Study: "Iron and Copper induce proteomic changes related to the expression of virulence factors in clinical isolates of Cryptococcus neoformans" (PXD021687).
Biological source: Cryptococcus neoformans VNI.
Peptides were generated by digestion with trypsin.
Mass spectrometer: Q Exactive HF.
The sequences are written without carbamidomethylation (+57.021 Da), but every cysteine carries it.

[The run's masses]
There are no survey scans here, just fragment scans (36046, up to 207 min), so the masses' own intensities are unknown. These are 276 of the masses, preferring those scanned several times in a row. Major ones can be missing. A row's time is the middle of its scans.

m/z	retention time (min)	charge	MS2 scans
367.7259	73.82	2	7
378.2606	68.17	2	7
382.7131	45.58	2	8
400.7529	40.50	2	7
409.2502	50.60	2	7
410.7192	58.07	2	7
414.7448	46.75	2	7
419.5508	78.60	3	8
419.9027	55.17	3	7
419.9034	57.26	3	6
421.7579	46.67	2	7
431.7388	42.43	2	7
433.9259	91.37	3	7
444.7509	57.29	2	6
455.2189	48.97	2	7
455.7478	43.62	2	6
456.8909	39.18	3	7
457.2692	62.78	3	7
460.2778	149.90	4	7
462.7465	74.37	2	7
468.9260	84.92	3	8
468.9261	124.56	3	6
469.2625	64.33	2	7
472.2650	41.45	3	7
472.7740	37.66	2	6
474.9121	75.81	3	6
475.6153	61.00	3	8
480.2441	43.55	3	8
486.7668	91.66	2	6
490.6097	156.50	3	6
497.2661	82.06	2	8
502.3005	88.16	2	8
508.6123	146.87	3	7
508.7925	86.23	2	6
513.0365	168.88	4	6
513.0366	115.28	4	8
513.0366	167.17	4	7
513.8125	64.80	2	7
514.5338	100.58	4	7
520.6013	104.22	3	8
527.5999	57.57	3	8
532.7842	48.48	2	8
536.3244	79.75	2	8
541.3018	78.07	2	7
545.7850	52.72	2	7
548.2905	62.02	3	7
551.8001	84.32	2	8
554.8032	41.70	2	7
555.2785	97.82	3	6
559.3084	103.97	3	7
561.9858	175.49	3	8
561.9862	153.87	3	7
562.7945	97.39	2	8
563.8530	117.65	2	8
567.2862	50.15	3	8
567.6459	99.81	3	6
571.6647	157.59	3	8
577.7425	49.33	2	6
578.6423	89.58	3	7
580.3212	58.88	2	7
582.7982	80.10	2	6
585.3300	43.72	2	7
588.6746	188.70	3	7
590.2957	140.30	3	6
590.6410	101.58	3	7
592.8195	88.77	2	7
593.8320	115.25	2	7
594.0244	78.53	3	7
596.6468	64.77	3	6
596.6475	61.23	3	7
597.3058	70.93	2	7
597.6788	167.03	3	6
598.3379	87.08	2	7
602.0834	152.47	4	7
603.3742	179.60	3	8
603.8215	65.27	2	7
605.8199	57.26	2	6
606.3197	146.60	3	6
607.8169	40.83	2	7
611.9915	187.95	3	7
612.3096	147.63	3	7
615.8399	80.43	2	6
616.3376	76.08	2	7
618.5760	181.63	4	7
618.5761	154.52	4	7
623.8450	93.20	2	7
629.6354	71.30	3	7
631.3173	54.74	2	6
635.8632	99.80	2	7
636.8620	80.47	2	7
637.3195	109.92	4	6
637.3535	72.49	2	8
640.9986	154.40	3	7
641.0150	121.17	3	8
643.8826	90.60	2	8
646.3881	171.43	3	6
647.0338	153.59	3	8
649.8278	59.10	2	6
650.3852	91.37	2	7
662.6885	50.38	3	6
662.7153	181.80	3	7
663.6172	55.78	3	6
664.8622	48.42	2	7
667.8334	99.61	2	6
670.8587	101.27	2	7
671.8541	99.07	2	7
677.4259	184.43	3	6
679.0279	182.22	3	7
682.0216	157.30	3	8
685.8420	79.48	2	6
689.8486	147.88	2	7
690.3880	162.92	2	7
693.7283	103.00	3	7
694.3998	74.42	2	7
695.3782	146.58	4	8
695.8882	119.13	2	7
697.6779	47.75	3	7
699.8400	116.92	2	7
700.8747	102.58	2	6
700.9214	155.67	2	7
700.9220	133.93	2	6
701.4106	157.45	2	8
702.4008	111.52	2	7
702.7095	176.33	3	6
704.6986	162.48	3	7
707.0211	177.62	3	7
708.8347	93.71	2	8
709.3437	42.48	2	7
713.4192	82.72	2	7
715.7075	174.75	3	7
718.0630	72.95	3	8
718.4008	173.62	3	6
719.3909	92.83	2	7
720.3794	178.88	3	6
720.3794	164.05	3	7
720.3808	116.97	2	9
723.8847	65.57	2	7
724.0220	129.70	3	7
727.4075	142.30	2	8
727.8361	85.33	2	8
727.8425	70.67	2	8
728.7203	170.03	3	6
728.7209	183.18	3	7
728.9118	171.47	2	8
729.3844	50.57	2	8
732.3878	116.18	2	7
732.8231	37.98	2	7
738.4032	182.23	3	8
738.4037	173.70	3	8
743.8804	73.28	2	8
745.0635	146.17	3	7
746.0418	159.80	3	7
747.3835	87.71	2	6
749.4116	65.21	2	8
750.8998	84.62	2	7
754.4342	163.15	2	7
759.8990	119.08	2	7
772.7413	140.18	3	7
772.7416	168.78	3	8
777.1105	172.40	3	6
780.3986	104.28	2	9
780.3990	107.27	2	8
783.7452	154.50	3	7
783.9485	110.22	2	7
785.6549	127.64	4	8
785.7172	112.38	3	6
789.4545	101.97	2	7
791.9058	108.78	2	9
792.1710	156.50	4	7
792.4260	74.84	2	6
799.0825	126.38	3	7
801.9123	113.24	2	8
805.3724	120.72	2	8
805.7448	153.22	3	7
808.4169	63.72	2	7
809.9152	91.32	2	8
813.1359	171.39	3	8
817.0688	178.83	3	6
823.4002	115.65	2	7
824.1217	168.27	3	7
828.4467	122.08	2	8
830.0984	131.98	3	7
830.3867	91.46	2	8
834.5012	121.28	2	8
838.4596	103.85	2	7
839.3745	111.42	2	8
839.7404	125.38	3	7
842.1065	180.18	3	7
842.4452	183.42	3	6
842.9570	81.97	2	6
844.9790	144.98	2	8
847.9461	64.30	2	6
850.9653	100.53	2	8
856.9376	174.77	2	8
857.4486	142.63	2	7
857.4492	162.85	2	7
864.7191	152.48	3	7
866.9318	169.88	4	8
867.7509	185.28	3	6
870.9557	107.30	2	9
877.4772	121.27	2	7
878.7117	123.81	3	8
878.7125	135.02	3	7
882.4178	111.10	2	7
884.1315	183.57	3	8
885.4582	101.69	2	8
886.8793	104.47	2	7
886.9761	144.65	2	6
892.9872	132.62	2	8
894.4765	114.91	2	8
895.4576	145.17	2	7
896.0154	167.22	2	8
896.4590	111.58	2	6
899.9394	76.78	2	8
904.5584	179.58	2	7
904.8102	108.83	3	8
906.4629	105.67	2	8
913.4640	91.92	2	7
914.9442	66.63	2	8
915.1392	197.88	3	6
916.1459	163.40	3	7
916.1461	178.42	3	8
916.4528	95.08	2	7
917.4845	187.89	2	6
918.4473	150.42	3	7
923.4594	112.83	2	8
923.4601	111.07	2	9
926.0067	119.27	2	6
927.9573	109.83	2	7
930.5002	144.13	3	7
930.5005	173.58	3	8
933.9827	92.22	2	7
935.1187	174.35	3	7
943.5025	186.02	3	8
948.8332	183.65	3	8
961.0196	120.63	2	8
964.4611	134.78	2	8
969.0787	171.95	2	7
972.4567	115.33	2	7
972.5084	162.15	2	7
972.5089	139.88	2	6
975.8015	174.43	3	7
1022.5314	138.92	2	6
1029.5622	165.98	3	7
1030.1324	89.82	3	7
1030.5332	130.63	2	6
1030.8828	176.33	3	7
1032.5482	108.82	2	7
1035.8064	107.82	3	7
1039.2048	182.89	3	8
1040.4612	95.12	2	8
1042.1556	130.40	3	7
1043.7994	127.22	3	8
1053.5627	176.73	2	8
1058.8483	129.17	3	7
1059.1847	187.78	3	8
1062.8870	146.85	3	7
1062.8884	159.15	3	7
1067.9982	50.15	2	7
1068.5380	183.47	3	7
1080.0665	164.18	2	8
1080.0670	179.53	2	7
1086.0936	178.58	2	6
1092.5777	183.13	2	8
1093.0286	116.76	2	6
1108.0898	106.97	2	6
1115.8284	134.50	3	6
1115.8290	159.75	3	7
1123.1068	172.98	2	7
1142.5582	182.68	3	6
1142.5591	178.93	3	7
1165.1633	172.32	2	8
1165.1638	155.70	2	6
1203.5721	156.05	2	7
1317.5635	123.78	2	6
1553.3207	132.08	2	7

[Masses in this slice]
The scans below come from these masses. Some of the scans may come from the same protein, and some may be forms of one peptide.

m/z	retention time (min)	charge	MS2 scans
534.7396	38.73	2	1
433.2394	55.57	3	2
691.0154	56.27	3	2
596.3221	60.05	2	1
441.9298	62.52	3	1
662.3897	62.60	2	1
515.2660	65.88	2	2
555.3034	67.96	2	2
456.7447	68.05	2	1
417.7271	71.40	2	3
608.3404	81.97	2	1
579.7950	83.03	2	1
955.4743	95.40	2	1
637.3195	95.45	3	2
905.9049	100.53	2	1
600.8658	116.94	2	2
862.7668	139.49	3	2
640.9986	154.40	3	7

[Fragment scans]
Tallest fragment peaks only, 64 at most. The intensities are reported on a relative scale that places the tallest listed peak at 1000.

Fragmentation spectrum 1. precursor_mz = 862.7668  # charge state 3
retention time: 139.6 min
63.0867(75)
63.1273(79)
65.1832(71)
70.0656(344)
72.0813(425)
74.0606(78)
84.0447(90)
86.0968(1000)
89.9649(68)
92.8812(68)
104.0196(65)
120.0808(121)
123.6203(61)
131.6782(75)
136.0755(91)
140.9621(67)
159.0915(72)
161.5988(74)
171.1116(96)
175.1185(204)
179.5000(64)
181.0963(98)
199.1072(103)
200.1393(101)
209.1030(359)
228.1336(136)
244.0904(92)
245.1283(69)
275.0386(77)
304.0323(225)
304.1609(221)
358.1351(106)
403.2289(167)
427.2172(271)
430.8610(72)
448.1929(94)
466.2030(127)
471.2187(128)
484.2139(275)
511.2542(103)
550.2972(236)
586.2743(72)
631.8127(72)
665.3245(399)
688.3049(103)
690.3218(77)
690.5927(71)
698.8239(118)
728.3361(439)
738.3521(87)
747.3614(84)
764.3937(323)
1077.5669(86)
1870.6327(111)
Peak labels: y1 = 175.1185; y2 = 304.1609; y3 = 403.2289; y4 = 550.2972; y5 = 665.3245; y6 = 764.3937; b2 = 209.1030; b5 = 484.2139; b7 = 728.3361; b13++ = 698.8239; y6-NH3 = 747.3614; b5-H2O = 466.2030; b10-H2O++ = 511.2542; internal PT-CO = 171.1116; internal PT-H2O = 181.0963; internal PT = 199.1072; internal NL-CO = 200.1393; internal NL = 228.1336; internal DQ = 244.0904; internal PF = 245.1283; internal DQN = 358.1351; internal PTLD = 427.2172; internal LDQN = 471.2187; immonium P = 70.0656; immonium V = 72.0813; immonium T = 74.0606; immonium E-H2O = 84.0447; immonium L/I = 86.0968; immonium F = 120.0808
Likeliest peptide: AHSTSPFPTLDQNLVDVVDFVER
Confidence: 99%
From: CN hydrolase domain-containing protein (CNAG_06067, J9VY02)

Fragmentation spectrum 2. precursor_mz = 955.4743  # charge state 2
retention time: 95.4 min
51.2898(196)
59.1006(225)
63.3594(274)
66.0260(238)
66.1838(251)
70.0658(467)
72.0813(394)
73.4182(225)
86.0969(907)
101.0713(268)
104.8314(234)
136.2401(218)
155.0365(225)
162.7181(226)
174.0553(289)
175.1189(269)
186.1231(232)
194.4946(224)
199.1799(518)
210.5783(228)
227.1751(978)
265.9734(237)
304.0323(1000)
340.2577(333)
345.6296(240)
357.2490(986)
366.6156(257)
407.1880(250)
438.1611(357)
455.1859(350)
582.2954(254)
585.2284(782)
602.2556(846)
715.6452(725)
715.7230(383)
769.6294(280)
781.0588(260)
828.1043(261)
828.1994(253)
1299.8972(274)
Peak labels: y3 = 357.2490; b5 = 455.1859; b6 = 602.2556; b5-NH3 = 438.1611; b6-NH3 = 585.2284; immonium P = 70.0658; immonium L/I = 86.0969
Likeliest peptide: NDGPAFPASDPFSHIPLK
Confidence: 60%
From: CN hydrolase domain-containing protein (CNAG_06067, J9VY02), if the peptide is right

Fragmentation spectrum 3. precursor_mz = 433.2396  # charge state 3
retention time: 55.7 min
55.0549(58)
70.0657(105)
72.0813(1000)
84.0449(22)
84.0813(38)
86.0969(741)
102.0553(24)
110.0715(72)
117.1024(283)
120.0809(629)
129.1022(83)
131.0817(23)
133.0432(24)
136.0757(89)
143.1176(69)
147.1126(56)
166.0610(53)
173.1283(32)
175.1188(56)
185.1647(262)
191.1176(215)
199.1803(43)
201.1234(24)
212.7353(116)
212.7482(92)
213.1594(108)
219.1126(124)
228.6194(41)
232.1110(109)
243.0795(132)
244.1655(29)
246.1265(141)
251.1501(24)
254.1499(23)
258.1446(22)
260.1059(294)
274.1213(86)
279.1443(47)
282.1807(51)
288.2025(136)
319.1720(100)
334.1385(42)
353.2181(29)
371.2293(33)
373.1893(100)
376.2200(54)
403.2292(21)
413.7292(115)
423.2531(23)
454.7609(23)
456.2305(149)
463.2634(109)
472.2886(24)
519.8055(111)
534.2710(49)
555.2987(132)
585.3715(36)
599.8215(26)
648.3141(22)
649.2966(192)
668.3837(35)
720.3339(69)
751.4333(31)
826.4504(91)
Peak labels: y1 = 175.1188; y3 = 319.1720; y4 = 456.2305; y4++ = 228.6194; y5 = 555.2987; y6 = 668.3837; y8 = 826.4504; y8++ = 413.7292; y9++ = 463.2634; y10++ = 519.8055; y11++ = 599.8215; b2 = 260.1059; b3 = 373.1893; a2 = 232.1110; internal LV-CO = 185.1647; internal LV = 213.1594; internal CL-CO = 246.1265; internal VGT = 258.1446; internal CL = 274.1213; internal LVGT = 371.2293; immonium V = 72.0813; immonium L/I = 86.0969; immonium H = 110.0715; immonium C(cam) = 133.0432
Likeliest peptide: VCLVGTIVHGSR
Confidence: 99%
From: CN hydrolase domain-containing protein (CNAG_06067, J9VY02)

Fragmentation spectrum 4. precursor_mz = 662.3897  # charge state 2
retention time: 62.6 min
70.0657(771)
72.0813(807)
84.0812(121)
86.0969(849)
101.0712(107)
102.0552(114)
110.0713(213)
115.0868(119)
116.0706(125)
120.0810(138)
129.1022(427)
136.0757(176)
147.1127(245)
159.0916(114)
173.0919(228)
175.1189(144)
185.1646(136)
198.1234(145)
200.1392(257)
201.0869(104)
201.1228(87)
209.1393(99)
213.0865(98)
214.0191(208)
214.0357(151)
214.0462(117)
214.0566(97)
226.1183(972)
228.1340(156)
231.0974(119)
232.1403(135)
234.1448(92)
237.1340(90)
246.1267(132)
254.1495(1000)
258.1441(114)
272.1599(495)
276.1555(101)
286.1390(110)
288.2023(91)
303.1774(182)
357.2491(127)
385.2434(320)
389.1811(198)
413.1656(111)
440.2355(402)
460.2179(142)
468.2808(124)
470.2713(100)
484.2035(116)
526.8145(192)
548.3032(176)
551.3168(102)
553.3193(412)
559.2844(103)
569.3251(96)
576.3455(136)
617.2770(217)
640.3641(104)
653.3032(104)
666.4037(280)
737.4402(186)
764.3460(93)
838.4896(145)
Peak labels: y1 = 175.1189; y2 = 232.1403; y3 = 303.1774; y4 = 440.2355; y5 = 553.3193; y6 = 666.4037; y7 = 737.4402; y8 = 838.4896; y9++ = 470.2713; y10++ = 526.8145; y11++ = 576.3455; b2 = 173.0919; b3 = 272.1599; b4 = 385.2434; b3-H2O = 254.1495; b5-H2O = 468.2808; b6-H2O = 569.3251; b7-H2O = 640.3641; a4 = 357.2491; internal TV = 201.1228; immonium V = 72.0813; immonium L/I = 86.0969; immonium H = 110.0713
Likeliest peptide: ATVLTTAIIHAGR
Confidence: 99%
From: Dehydrogenase (CNAG_01540, J9W102)

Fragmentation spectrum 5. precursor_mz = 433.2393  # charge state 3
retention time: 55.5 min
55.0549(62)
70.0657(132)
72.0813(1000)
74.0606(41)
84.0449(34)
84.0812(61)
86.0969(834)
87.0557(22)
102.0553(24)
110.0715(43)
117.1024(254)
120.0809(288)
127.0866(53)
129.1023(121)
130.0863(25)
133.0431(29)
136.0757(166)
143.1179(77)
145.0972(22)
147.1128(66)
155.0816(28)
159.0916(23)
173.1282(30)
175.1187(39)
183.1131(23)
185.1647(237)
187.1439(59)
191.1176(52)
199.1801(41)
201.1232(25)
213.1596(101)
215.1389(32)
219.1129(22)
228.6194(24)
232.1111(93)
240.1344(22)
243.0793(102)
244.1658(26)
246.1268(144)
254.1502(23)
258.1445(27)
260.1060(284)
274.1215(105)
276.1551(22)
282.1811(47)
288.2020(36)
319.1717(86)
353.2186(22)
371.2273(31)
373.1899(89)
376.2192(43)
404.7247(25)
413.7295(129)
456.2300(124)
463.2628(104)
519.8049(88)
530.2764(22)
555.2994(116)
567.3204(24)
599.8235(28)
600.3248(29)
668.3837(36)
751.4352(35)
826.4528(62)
Same precursor as scan 3 and at about the same time. Shared peaks include that scan's y4++, y5, y6, y8, y8++, y9++, y10++ and y11++.
Peak labels: y1 = 175.1187; y3 = 319.1717; y4 = 456.2300; y4++ = 228.6194; y5 = 555.2994; y6 = 668.3837; y8 = 826.4528; y8++ = 413.7295; y9++ = 463.2628; y10++ = 519.8049; y11++ = 599.8235; b2 = 260.1060; b3 = 373.1899; y8-H2O++ = 404.7247; a2 = 232.1111; internal LV-CO = 185.1647; internal TI-CO = 187.1439; internal LV = 213.1596; internal TI = 215.1389; internal VGT-H2O = 240.1344; internal CL-CO = 246.1268; internal VGT = 258.1445; internal CL = 274.1215; internal LVGT = 371.2273; immonium V = 72.0813; immonium T = 74.0606; immonium L/I = 86.0969; immonium H = 110.0715; immonium C(cam) = 133.0431; y11++ isotope = 600.3248
Likeliest peptide: VCLVGTIVHGSR
Confidence: 99%
From: CN hydrolase domain-containing protein (CNAG_06067, J9VY02)

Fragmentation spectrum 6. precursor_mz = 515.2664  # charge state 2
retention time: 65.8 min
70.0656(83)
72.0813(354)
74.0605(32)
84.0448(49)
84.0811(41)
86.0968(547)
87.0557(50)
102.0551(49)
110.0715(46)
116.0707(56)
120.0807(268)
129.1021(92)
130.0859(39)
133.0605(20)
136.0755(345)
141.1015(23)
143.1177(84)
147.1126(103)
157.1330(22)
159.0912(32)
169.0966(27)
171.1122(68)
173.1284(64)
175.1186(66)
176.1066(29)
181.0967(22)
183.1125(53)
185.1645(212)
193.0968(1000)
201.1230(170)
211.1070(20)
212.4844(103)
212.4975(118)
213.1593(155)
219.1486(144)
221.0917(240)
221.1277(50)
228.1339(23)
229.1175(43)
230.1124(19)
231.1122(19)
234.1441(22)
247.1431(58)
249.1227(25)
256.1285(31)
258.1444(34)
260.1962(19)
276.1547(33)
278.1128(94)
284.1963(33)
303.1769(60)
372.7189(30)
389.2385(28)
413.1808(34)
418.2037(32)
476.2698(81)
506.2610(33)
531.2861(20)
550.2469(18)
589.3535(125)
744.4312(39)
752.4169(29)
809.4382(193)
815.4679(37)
Peak labels: y1 = 147.1126; y2 = 276.1547; y3 = 389.2385; y4 = 476.2698; y5 = 589.3535; y6 = 752.4169; y7 = 809.4382; b2 = 221.0917; b3 = 278.1128; y1-H2O = 129.1021; y1-NH3 = 130.0859; y2-H2O = 258.1444; a2 = 193.0968; parent-H2O++ = 506.2610; internal LS-CO = 173.1284; internal LS-H2O = 183.1125; internal LS = 201.1230; immonium E-H2O = 84.0448; immonium K-NH3 = 84.0811; immonium L/I = 86.0968; immonium E = 102.0551; immonium Y = 136.0755
Likeliest peptide: GYGYLSLEK
Confidence: 99%
From: Dehydrogenase (CNAG_01540, J9W102)

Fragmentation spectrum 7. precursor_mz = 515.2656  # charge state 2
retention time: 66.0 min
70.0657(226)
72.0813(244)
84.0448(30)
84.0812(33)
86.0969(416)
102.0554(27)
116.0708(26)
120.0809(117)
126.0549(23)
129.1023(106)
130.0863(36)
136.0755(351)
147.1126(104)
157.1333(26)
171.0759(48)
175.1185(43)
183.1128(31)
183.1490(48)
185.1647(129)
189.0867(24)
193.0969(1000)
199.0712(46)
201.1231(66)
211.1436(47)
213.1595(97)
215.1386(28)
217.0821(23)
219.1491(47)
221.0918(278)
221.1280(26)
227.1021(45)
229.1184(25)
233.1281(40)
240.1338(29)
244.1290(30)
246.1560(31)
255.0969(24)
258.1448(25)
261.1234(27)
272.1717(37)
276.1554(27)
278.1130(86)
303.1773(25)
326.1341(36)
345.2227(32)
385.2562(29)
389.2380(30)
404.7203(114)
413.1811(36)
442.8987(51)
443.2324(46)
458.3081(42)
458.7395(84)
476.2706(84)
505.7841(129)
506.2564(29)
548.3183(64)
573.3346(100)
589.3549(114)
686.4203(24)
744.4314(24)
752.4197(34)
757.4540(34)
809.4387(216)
The same precursor as scan 6 and at about the same time. Shared peaks include that scan's b3, y1, y2, y3, y4, y5, y6 and y7.
Peak labels: y1 = 147.1126; y2 = 276.1554; y3 = 389.2380; y4 = 476.2706; y5 = 589.3549; y6 = 752.4197; y7 = 809.4387; b2 = 221.0918; b3 = 278.1130; y1-H2O = 129.1023; y1-NH3 = 130.0863; y2-H2O = 258.1448; a2 = 193.0969; parent-H2O++ = 506.2564; internal LS-H2O = 183.1128; internal LS = 201.1231; immonium E-H2O = 84.0448; immonium K-NH3 = 84.0812; immonium L/I = 86.0969; immonium E = 102.0554; immonium Y = 136.0755
Likeliest peptide: GYGYLSLEK
Confidence: 99%
From: Dehydrogenase (CNAG_01540, J9W102)

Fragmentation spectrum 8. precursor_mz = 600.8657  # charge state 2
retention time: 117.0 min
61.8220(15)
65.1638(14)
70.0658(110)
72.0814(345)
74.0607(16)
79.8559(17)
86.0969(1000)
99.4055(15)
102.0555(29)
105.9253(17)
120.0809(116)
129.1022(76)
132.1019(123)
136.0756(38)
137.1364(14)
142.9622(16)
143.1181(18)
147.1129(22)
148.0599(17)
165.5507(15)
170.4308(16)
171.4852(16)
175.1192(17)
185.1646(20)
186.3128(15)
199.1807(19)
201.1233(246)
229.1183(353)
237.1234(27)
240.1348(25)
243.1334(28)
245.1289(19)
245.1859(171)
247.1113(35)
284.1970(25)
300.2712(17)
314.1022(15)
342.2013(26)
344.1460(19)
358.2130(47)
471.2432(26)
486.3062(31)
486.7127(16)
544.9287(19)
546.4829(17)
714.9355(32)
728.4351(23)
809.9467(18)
Peak labels: none made
Likeliest peptide: unidentified

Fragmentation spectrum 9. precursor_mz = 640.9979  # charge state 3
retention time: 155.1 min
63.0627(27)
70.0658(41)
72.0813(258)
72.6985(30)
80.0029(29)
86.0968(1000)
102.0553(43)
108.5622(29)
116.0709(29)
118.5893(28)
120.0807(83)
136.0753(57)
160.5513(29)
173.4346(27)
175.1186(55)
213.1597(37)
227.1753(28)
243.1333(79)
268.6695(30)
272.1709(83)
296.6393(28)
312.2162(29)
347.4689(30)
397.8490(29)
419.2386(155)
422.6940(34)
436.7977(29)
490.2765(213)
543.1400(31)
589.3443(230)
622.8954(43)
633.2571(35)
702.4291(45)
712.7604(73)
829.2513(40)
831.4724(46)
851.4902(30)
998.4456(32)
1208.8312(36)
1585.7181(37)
Peak labels: none made
Likeliest peptide: not identified

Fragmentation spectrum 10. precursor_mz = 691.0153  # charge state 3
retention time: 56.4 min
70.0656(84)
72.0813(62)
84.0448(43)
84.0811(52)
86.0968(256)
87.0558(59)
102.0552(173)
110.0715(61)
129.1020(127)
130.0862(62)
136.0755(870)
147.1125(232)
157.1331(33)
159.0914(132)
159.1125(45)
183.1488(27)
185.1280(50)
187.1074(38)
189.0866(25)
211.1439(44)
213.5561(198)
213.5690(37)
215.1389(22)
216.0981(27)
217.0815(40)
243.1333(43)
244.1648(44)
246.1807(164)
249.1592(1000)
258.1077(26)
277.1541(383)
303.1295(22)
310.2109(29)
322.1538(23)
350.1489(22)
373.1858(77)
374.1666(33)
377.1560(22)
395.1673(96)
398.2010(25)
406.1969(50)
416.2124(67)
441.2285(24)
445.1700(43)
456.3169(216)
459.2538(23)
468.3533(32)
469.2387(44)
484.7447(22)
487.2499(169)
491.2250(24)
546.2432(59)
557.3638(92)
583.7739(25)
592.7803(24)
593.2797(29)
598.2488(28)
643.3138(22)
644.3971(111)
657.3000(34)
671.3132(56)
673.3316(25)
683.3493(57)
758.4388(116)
Peak labels: y1 = 147.1125; y2 = 246.1807; y4 = 456.3169; y5 = 557.3638; y6 = 644.3971; y7 = 758.4388; b2 = 277.1541; b3 = 406.1969; b5 = 671.3132; b7++ = 441.2285; b8++ = 484.7447; b10++ = 592.7803; b11++ = 657.3000; y1-H2O = 129.1020; y1-NH3 = 130.0862; b10-H2O++ = 583.7739; a2 = 249.1592; a5 = 643.3138; internal PL-CO = 183.1488; internal ST = 189.0866; internal PL = 211.1439; internal LE-CO = 215.1389; internal SE = 217.0815; internal LE = 243.1333; internal EQ = 258.1077; internal NST = 303.1295; internal PIV = 310.2109; internal EQH-H2O = 377.1560; internal EQH = 395.1673; immonium P = 70.0656; immonium V = 72.0813; immonium E-H2O = 84.0448; immonium K-NH3 = 84.0811; immonium L/I = 86.0968; immonium N = 87.0558; immonium E = 102.0552; immonium H = 110.0715; immonium Y = 136.0755; b10++ isotope = 593.2797
Likeliest peptide: YLEQHPLSSEENSTPIVK
Confidence: 99%
From: CN hydrolase domain-containing protein (CNAG_06067, J9VY02)

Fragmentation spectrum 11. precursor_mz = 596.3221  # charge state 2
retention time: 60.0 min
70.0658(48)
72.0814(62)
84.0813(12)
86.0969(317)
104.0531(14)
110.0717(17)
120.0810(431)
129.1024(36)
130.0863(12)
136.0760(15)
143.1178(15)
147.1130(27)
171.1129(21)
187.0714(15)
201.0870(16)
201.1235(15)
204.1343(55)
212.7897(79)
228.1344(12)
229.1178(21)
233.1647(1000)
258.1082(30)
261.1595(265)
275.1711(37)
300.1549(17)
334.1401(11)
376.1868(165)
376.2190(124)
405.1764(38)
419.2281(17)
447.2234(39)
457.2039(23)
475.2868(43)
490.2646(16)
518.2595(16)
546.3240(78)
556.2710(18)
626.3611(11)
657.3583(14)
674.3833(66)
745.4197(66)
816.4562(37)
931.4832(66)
Peak labels: y1 = 147.1130; y2 = 204.1343; y3 = 275.1711; y4 = 376.2190; y5 = 475.2868; y6 = 546.3240; y7 = 674.3833; y8 = 745.4197; y9 = 816.4562; y10 = 931.4832; b2 = 261.1595; b3 = 376.1868; b4 = 447.2234; b5 = 518.2595; y1-H2O = 129.1024; y1-NH3 = 130.0863; y7-NH3 = 657.3583; a2 = 233.1647; a4 = 419.2281; a5 = 490.2646; internal AV-CO = 143.1178; internal AV = 171.1129; internal DA = 187.0714; internal VT = 201.1235; internal ID = 229.1178; internal DAA = 258.1082; internal IDA = 300.1549; immonium V = 72.0814; immonium K-NH3 = 84.0813; immonium L/I = 86.0969; immonium F = 120.0810
Likeliest peptide: FIDAAQAVTAGK
Confidence: 99%
From: Dehydrogenase (CNAG_01540, J9W102)

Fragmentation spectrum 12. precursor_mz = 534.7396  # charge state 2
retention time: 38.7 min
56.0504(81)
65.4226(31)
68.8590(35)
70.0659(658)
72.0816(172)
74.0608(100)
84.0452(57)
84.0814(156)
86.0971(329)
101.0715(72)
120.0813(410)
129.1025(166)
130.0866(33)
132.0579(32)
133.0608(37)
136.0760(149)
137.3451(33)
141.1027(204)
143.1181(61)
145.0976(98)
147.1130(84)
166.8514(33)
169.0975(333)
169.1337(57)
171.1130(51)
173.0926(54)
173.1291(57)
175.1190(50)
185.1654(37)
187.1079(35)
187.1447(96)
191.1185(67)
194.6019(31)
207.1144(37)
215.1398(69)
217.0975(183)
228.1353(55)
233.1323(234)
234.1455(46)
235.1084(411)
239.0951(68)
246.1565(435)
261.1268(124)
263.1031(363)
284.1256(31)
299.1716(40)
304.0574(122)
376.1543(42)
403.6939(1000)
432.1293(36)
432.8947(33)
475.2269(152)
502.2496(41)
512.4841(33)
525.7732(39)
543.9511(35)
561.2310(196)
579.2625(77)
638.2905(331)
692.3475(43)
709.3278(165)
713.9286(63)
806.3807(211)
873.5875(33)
Peak labels: y1 = 175.1190; y2 = 246.1565; y4 = 475.2269; y5 = 638.2905; y6 = 709.3278; y7 = 806.3807; y7++ = 403.6939; b2 = 263.1031; a2 = 235.1084; internal PA-CO = 141.1027; internal PA = 169.0975; internal DPA = 284.1256; internal PAYND = 561.2310; immonium P = 70.0659; immonium F = 120.0813; immonium Y = 136.0760
Likeliest peptide: FDPAYNDAR
Confidence: 99%
From: Dehydrogenase (CNAG_01540, J9W102)

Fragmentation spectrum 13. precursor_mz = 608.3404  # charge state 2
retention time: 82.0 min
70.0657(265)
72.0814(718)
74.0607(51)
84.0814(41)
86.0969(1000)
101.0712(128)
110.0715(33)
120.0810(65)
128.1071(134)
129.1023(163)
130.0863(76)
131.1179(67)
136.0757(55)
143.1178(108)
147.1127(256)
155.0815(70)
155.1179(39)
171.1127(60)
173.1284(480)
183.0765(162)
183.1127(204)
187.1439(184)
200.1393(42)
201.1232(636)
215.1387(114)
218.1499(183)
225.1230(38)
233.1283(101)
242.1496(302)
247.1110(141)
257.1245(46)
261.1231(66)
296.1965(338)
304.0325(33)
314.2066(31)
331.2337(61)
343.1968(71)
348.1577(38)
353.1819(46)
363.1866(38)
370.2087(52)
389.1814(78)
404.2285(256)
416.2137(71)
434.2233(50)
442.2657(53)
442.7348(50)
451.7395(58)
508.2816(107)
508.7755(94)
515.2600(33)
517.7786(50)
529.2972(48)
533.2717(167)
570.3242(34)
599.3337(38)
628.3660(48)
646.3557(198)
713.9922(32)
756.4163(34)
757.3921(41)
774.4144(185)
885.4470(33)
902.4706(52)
Peak labels: y1 = 147.1127; y2 = 218.1499; y3 = 404.2285; y4 = 533.2717; y5 = 646.3557; y6 = 774.4144; y7 = 902.4706; y7++ = 451.7395; y8++ = 508.2816; b2 = 201.1232; b3 = 314.2066; b4 = 442.2657; b5 = 570.3242; y1-H2O = 129.1023; y1-NH3 = 130.0863; y2-H2O = 200.1393; y4-H2O = 515.2600; y6-NH3 = 757.3921; y7-NH3 = 885.4470; y7-H2O++ = 442.7348; b2-H2O = 183.1127; b3-H2O = 296.1965; a2 = 173.1284; parent-H2O++ = 599.3337; internal TL-CO = 187.1439; internal TL = 215.1387; internal LQ = 242.1496; internal QQ = 257.1245; internal TLQ = 343.1968; internal LQQ = 370.2087; immonium V = 72.0814; immonium T = 74.0607; immonium K-NH3 = 84.0814; immonium L/I = 86.0969; immonium Q = 101.0712
Likeliest peptide: VTLQQLEWAK
Confidence: 99%
From: CN hydrolase domain-containing protein (CNAG_06067, J9VY02)

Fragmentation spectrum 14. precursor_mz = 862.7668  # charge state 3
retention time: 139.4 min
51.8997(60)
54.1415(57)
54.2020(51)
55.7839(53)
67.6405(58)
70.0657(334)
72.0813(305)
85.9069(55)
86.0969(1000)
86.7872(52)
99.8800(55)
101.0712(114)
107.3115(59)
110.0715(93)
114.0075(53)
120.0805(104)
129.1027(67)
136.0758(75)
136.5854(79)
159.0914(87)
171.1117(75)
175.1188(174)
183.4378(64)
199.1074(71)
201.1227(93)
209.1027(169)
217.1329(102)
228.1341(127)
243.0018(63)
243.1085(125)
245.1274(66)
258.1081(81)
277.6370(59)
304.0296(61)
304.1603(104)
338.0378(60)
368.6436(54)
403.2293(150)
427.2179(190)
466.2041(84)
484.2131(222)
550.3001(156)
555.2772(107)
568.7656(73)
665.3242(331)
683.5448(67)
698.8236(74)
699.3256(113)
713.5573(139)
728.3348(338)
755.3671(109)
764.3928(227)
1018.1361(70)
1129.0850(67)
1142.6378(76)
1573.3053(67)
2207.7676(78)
The same precursor as scan 1 and at about the same time. Recurring here: scan 1's b7, b13++, y1, y2, y3, y4, y5 and y6.
Peak labels: y1 = 175.1188; y2 = 304.1603; y3 = 403.2293; y4 = 550.3001; y5 = 665.3242; y6 = 764.3928; b2 = 209.1027; b5 = 484.2131; b7 = 728.3348; b13++ = 698.8236; b14++ = 755.3671; b5-H2O = 466.2041; b11-H2O++ = 568.7656; internal PT-CO = 171.1117; internal PT = 199.1074; internal PF-CO = 217.1329; internal NL = 228.1341; internal QN = 243.1085; internal PF = 245.1274; internal PTLD = 427.2179; internal PTLDQ = 555.2772; immonium P = 70.0657; immonium V = 72.0813; immonium L/I = 86.0969; immonium Q = 101.0712; immonium H = 110.0715; immonium F = 120.0805; b13++ isotope = 699.3256
Likeliest peptide: AHSTSPFPTLDQNLVDVVDFVER
Confidence: 99%
From: CN hydrolase domain-containing protein (CNAG_06067, J9VY02)

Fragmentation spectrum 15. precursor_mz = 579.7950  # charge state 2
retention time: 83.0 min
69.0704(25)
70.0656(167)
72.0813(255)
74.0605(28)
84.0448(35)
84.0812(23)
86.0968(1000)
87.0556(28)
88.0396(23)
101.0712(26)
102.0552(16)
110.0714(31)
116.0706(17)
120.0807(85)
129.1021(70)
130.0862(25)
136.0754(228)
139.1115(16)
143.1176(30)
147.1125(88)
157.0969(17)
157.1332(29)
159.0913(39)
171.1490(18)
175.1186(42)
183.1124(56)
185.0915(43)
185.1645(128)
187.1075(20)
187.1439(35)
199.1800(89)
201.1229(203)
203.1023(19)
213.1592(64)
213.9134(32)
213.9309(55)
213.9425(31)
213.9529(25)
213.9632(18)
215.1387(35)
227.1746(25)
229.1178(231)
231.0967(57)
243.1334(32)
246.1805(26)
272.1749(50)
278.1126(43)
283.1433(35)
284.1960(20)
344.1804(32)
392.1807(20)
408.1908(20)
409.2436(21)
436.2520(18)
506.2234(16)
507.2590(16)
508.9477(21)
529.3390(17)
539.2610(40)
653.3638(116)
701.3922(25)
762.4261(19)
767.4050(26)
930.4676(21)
Peak labels: y1 = 147.1125; y2 = 246.1805; y3 = 409.2436; y5 = 653.3638; y6 = 767.4050; y7 = 930.4676; b2 = 229.1178; b3 = 392.1807; b4 = 506.2234; y1-H2O = 129.1021; y1-NH3 = 130.0862; a2 = 201.1229; internal YN = 278.1126; internal PFY = 408.1908; internal PFYV = 507.2590; immonium P = 70.0656; immonium V = 72.0813; immonium K-NH3 = 84.0812; immonium L/I = 86.0968; immonium N = 87.0556; immonium D = 88.0396; immonium F = 120.0807; immonium Y = 136.0754
Likeliest peptide: IDYNPFYVK
Confidence: 99%
From: Dehydrogenase (CNAG_01540, J9W102)

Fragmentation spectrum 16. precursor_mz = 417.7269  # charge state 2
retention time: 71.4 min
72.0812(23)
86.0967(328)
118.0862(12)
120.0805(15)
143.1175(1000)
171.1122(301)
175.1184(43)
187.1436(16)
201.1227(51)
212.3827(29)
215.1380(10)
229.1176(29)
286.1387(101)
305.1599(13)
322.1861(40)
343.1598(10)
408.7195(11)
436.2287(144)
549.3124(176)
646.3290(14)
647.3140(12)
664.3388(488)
Peak labels: y1 = 175.1184; y2 = 322.1861; y3 = 436.2287; y4 = 549.3124; y5 = 664.3388; b2 = 171.1122; b3 = 286.1387; y2-NH3 = 305.1599; y5-H2O = 646.3290; y5-NH3 = 647.3140; a2 = 143.1175; parent-H2O++ = 408.7195; internal LD-CO = 201.1227; internal LD = 229.1176; internal DLN = 343.1598; immonium L/I = 86.0967; immonium F = 120.0805
Likeliest peptide: GLDLNFR
Confidence: 90%
From: Dehydrogenase (CNAG_01540, J9W102)

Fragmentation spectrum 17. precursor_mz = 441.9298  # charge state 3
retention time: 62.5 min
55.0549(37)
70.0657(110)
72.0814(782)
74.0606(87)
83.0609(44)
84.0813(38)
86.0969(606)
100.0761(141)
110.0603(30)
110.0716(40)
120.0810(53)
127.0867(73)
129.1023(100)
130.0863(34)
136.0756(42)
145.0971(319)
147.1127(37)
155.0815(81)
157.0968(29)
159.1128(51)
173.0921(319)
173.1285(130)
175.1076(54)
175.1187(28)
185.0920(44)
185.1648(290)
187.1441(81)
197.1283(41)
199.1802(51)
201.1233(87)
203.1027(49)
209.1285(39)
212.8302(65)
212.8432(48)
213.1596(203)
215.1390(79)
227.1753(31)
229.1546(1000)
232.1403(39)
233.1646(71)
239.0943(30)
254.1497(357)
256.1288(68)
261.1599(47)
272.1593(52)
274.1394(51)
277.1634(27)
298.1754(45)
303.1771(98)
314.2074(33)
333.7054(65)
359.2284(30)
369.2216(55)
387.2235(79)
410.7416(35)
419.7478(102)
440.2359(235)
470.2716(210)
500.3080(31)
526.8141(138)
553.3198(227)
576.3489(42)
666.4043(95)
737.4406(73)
The same neutral mass as scan 4, in a different charge state and at about the same time. Shared peaks include that scan's y3, y4, y5, y6, y7, y9++, y10++ and y11++.
Peak labels: y1 = 175.1187; y2 = 232.1403; y3 = 303.1771; y4 = 440.2359; y5 = 553.3198; y5++ = 277.1634; y6 = 666.4043; y6++ = 333.7054; y7 = 737.4406; y7++ = 369.2216; y8++ = 419.7478; y9++ = 470.2716; y10++ = 526.8141; y11++ = 576.3489; b2 = 173.0921; b3 = 272.1593; y8-H2O++ = 410.7416; b2-H2O = 155.0815; b3-H2O = 254.1497; a2 = 145.0971; internal TV-CO = 173.1285; internal TT-CO = 175.1076; internal TT-H2O = 185.0920; internal VL-CO = 185.1648; internal LT-CO = 187.1441; internal LT-H2O = 197.1283; internal II-CO = 199.1802; internal TV = 201.1233; internal TT = 203.1027; internal VL = 213.1596; internal LT = 215.1390; internal II = 227.1753; internal TTA-H2O = 256.1288; internal TTA = 274.1394; internal TVL = 314.2074; internal LTTA = 387.2235; immonium V = 72.0814; immonium T = 74.0606; immonium L/I = 86.0969; immonium H = 110.0716
Likeliest peptide: ATVLTTAIIHAGR
Confidence: 99%
From: Dehydrogenase (CNAG_01540, J9W102)

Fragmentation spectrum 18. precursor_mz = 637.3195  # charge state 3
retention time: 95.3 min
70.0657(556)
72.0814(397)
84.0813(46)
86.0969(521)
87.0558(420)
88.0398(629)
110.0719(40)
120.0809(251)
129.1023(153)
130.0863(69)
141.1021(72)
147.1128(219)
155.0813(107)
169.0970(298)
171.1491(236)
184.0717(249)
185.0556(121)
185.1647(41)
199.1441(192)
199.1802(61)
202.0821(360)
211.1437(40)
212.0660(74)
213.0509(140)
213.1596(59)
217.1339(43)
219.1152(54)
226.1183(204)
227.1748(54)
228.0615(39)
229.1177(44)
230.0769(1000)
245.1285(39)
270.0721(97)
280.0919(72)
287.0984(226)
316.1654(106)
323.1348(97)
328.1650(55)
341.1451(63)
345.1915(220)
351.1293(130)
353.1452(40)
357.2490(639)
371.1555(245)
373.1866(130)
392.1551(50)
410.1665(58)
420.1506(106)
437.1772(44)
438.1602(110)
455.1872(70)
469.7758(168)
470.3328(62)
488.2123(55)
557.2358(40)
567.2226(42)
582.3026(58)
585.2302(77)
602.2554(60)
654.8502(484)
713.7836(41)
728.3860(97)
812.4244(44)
Peak labels: y1 = 147.1128; y3 = 357.2490; y4 = 470.3328; y8++ = 469.7758; y12++ = 654.8502; y13++ = 728.3860; y15++ = 812.4244; b2 = 230.0769; b3 = 287.0984; b5 = 455.1872; b6 = 602.2554; y1-H2O = 129.1023; y1-NH3 = 130.0863; b2-H2O = 212.0660; b2-NH3 = 213.0509; b3-NH3 = 270.0721; b5-H2O = 437.1772; b5-NH3 = 438.1602; b6-NH3 = 585.2302; a1 = 87.0558; a2 = 202.0821; internal PA-CO = 141.1021; internal GP = 155.0813; internal PA = 169.0970; internal IP = 211.1437; internal FP-CO = 217.1339; internal GPA = 226.1183; internal FP = 245.1285; internal PAF = 316.1654; internal DGPA = 341.1451; internal PASD = 371.1555; internal GPAF = 373.1866; internal PFSHI = 582.3026; immonium P = 70.0657; immonium K-NH3 = 84.0813; immonium L/I = 86.0969; immonium D = 88.0398; immonium H = 110.0719; immonium F = 120.0809
Likeliest peptide: NDGPAFPASDPFSHIPLK
Confidence: 90%
From: CN hydrolase domain-containing protein (CNAG_06067, J9VY02)

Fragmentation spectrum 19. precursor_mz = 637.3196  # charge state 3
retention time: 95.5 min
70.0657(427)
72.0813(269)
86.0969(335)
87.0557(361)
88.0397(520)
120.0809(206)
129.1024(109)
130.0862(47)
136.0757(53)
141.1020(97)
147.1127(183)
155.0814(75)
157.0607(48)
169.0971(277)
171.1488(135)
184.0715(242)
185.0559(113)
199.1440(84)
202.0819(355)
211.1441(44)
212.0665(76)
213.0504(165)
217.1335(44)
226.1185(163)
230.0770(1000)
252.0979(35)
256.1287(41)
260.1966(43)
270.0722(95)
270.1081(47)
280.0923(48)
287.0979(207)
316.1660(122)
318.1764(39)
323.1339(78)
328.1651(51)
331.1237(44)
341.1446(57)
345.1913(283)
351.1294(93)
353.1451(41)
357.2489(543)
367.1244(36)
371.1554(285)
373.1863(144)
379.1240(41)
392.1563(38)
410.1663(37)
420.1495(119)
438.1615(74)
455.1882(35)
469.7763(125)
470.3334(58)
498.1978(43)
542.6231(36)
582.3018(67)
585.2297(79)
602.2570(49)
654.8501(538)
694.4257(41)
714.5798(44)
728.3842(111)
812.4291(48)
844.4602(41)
The same precursor as scan 18 and at about the same time. The peaks in common include that scan's b6, y1, y3, y4, y8++, y12++, y13++ and y15++.
Peak labels: y1 = 147.1127; y2 = 260.1966; y3 = 357.2489; y4 = 470.3334; y6 = 694.4257; y8++ = 469.7763; y12++ = 654.8501; y13++ = 728.3842; y15++ = 812.4291; b2 = 230.0770; b3 = 287.0979; b5 = 455.1882; b6 = 602.2570; y1-H2O = 129.1024; y1-NH3 = 130.0862; b2-H2O = 212.0665; b2-NH3 = 213.0504; b3-NH3 = 270.0722; b4-NH3 = 367.1244; b5-NH3 = 438.1615; b6-NH3 = 585.2297; a1 = 87.0557; a2 = 202.0819; internal PA-CO = 141.1020; internal GP = 155.0814; internal PA = 169.0971; internal IP = 211.1441; internal GPA = 226.1185; internal PAS = 256.1287; internal DGP = 270.1081; internal PAF = 316.1660; internal DGPA = 341.1446; internal PASD = 371.1554; internal GPAF = 373.1863; internal PFSHI = 582.3018; immonium P = 70.0657; immonium L/I = 86.0969; immonium D = 88.0397; immonium F = 120.0809
Likeliest peptide: NDGPAFPASDPFSHIPLK
Confidence: 99%
From: CN hydrolase domain-containing protein (CNAG_06067, J9VY02)

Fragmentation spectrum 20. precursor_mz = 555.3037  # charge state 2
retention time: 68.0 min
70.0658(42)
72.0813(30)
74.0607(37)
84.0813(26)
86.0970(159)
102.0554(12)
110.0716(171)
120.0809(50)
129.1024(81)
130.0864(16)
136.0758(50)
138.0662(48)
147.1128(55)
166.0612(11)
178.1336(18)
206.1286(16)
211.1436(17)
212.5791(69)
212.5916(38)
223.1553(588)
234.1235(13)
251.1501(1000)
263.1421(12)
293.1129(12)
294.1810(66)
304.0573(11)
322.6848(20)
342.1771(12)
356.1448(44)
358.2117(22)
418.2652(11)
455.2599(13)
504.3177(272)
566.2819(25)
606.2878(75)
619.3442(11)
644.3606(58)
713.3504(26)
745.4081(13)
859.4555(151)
Peak labels: none made
Likeliest peptide: no reliable match

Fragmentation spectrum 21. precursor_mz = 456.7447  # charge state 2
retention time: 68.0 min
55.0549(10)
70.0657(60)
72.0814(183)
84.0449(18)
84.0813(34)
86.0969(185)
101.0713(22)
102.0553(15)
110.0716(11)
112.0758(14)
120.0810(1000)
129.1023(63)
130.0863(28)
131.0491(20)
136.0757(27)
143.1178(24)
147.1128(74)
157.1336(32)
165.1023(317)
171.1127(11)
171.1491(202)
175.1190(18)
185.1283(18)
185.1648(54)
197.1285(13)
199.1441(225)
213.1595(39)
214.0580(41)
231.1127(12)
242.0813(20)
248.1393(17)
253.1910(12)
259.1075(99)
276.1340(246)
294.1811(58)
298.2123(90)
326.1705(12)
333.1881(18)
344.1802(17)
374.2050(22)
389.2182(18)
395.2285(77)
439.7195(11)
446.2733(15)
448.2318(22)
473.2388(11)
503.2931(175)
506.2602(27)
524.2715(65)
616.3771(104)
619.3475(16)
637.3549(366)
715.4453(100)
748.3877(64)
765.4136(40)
Peak labels: y1 = 147.1128; y2 = 294.1811; y3 = 395.2285; y4 = 524.2715; y5 = 637.3549; y6 = 765.4136; b2 = 276.1340; b3 = 389.2182; y1-H2O = 129.1023; y1-NH3 = 130.0863; y4-H2O = 506.2602; y5-H2O = 619.3475; y6-NH3 = 748.3877; y6-H2O++ = 374.2050; b2-NH3 = 259.1075; a2 = 248.1393; parent-NH3++ = 448.2318; internal LET-H2O = 326.1705; internal LET = 344.1802; immonium E-H2O = 84.0449; immonium K-NH3 = 84.0813; immonium L/I = 86.0969; immonium Q = 101.0713; immonium E = 102.0553; immonium F = 120.0810
Likeliest peptide: FQLETFK
Confidence: 99%
From: Dehydrogenase (CNAG_01540, J9W102)
Probably co-isolated: VVVLGLTGR, charge 2, m/z 457.29; its peaks: y1 = 175.1190; b2 = 199.1441; b3 = 298.2123; y3 = 333.1881; y4 = 446.2733; y5 = 503.2931; y6 = 616.3771; y7 = 715.4453

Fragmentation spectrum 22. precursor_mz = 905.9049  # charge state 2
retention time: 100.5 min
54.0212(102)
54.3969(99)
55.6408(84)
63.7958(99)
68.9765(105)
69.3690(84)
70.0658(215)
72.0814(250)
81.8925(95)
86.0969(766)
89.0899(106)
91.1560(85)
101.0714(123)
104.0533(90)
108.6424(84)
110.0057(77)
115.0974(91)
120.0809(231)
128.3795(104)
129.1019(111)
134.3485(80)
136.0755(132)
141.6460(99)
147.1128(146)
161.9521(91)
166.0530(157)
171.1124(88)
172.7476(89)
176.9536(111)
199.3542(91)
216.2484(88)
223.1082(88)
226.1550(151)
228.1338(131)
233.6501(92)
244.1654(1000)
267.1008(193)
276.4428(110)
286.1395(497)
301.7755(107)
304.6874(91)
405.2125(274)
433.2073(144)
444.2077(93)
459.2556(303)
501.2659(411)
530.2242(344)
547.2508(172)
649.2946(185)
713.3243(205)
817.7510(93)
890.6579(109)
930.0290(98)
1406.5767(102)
Peak labels: y1 = 147.1128; y2 = 244.1654; y4 = 459.2556; b2 = 171.1124; b3 = 286.1395; b4 = 433.2073; b5 = 547.2508; y1-H2O = 129.1019; y2-H2O = 226.1550; b5-NH3 = 530.2242; a4 = 405.2125; immonium P = 70.0658; immonium L/I = 86.0969; immonium Q = 101.0714; immonium M = 104.0533; immonium F = 120.0809; immonium Y = 136.0755
Likeliest peptide: LGDFNFYNSYMSQPK
Confidence: 99%
From: Dehydrogenase (CNAG_01540, J9W102)

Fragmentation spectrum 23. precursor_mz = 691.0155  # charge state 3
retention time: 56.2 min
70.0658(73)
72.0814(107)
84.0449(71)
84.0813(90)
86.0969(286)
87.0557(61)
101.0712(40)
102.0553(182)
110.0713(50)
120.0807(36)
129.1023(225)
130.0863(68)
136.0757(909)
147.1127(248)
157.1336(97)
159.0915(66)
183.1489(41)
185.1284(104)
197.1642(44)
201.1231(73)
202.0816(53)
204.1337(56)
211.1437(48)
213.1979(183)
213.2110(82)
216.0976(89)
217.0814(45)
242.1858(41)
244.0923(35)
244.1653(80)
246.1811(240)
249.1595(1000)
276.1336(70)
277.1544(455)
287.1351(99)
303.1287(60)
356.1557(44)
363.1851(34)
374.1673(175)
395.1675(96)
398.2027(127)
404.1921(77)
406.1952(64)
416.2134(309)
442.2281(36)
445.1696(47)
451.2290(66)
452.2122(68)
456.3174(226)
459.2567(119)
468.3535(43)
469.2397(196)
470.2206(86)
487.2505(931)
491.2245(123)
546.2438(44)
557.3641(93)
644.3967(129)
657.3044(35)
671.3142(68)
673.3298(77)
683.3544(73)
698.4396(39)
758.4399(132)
Same precursor as scan 10 and at about the same time. Recurring here: that scan's b5, b11++, y1, y2, y4, y5, y6 and y7.
Peak labels: y1 = 147.1127; y2 = 246.1811; y4 = 456.3174; y5 = 557.3641; y6 = 644.3967; y7 = 758.4399; b2 = 277.1544; b3 = 406.1952; b5 = 671.3142; b11++ = 657.3044; y1-H2O = 129.1023; y1-NH3 = 130.0863; a2 = 249.1595; internal PL-CO = 183.1489; internal LS = 201.1231; internal NS = 202.0816; internal PL = 211.1437; internal EN-CO = 216.0976; internal SE = 217.0814; internal EN = 244.0923; internal NST = 303.1287; internal EQH = 395.1675; immonium P = 70.0658; immonium V = 72.0814; immonium E-H2O = 84.0449; immonium K-NH3 = 84.0813; immonium L/I = 86.0969; immonium N = 87.0557; immonium Q = 101.0712; immonium E = 102.0553; immonium H = 110.0713; immonium Y = 136.0757
Likeliest peptide: YLEQHPLSSEENSTPIVK
Confidence: 99%
From: CN hydrolase domain-containing protein (CNAG_06067, J9VY02)

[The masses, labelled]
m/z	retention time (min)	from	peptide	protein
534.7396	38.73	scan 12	FDPAYNDAR	Dehydrogenase (J9W102)
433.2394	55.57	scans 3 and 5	VCLVGTIVHGSR	CN hydrolase domain-containing protein (J9VY02)
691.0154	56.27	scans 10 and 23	YLEQHPLSSEENSTPIVK	CN hydrolase domain-containing protein (J9VY02)
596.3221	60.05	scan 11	FIDAAQAVTAGK	Dehydrogenase (J9W102)
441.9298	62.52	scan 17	ATVLTTAIIHAGR	Dehydrogenase (J9W102)
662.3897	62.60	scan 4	ATVLTTAIIHAGR	Dehydrogenase (J9W102)
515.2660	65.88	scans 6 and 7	GYGYLSLEK	Dehydrogenase (J9W102)
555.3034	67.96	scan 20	unknown	-
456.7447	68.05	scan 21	FQLETFK	Dehydrogenase (J9W102)
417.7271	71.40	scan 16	GLDLNFR	Dehydrogenase (J9W102)
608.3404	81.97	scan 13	VTLQQLEWAK	CN hydrolase domain-containing protein (J9VY02)
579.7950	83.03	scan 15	IDYNPFYVK	Dehydrogenase (J9W102)
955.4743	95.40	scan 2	NDGPAFPASDPFSHIPLK (uncertain)	CN hydrolase domain-containing protein (J9VY02), if the peptide is right
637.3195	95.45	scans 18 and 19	NDGPAFPASDPFSHIPLK	CN hydrolase domain-containing protein (J9VY02)
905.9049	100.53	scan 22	LGDFNFYNSYMSQPK	Dehydrogenase (J9W102)
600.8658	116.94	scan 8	unknown	-
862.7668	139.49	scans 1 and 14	AHSTSPFPTLDQNLVDVVDFVER	CN hydrolase domain-containing protein (J9VY02)
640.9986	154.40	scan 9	unknown	-

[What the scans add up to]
- Scans 1, 3, 5, 10, 13, 14, 18, 19 and 23: 5 peptides of CN hydrolase domain-containing protein (CNAG_06067, J9VY02). These scans cover residues 24-46, 93-122 and 130-157 of its 337 residues. Scan 2 may belong here too.
- Scans 4, 6, 7, 11, 12, 15, 16, 17, 21 and 22: 8 peptides of Dehydrogenase (CNAG_01540, J9W102). These scans cover residues 81-87, 171-179, 185-206, 328-336, 350-370 and 386-398 of its 419 residues.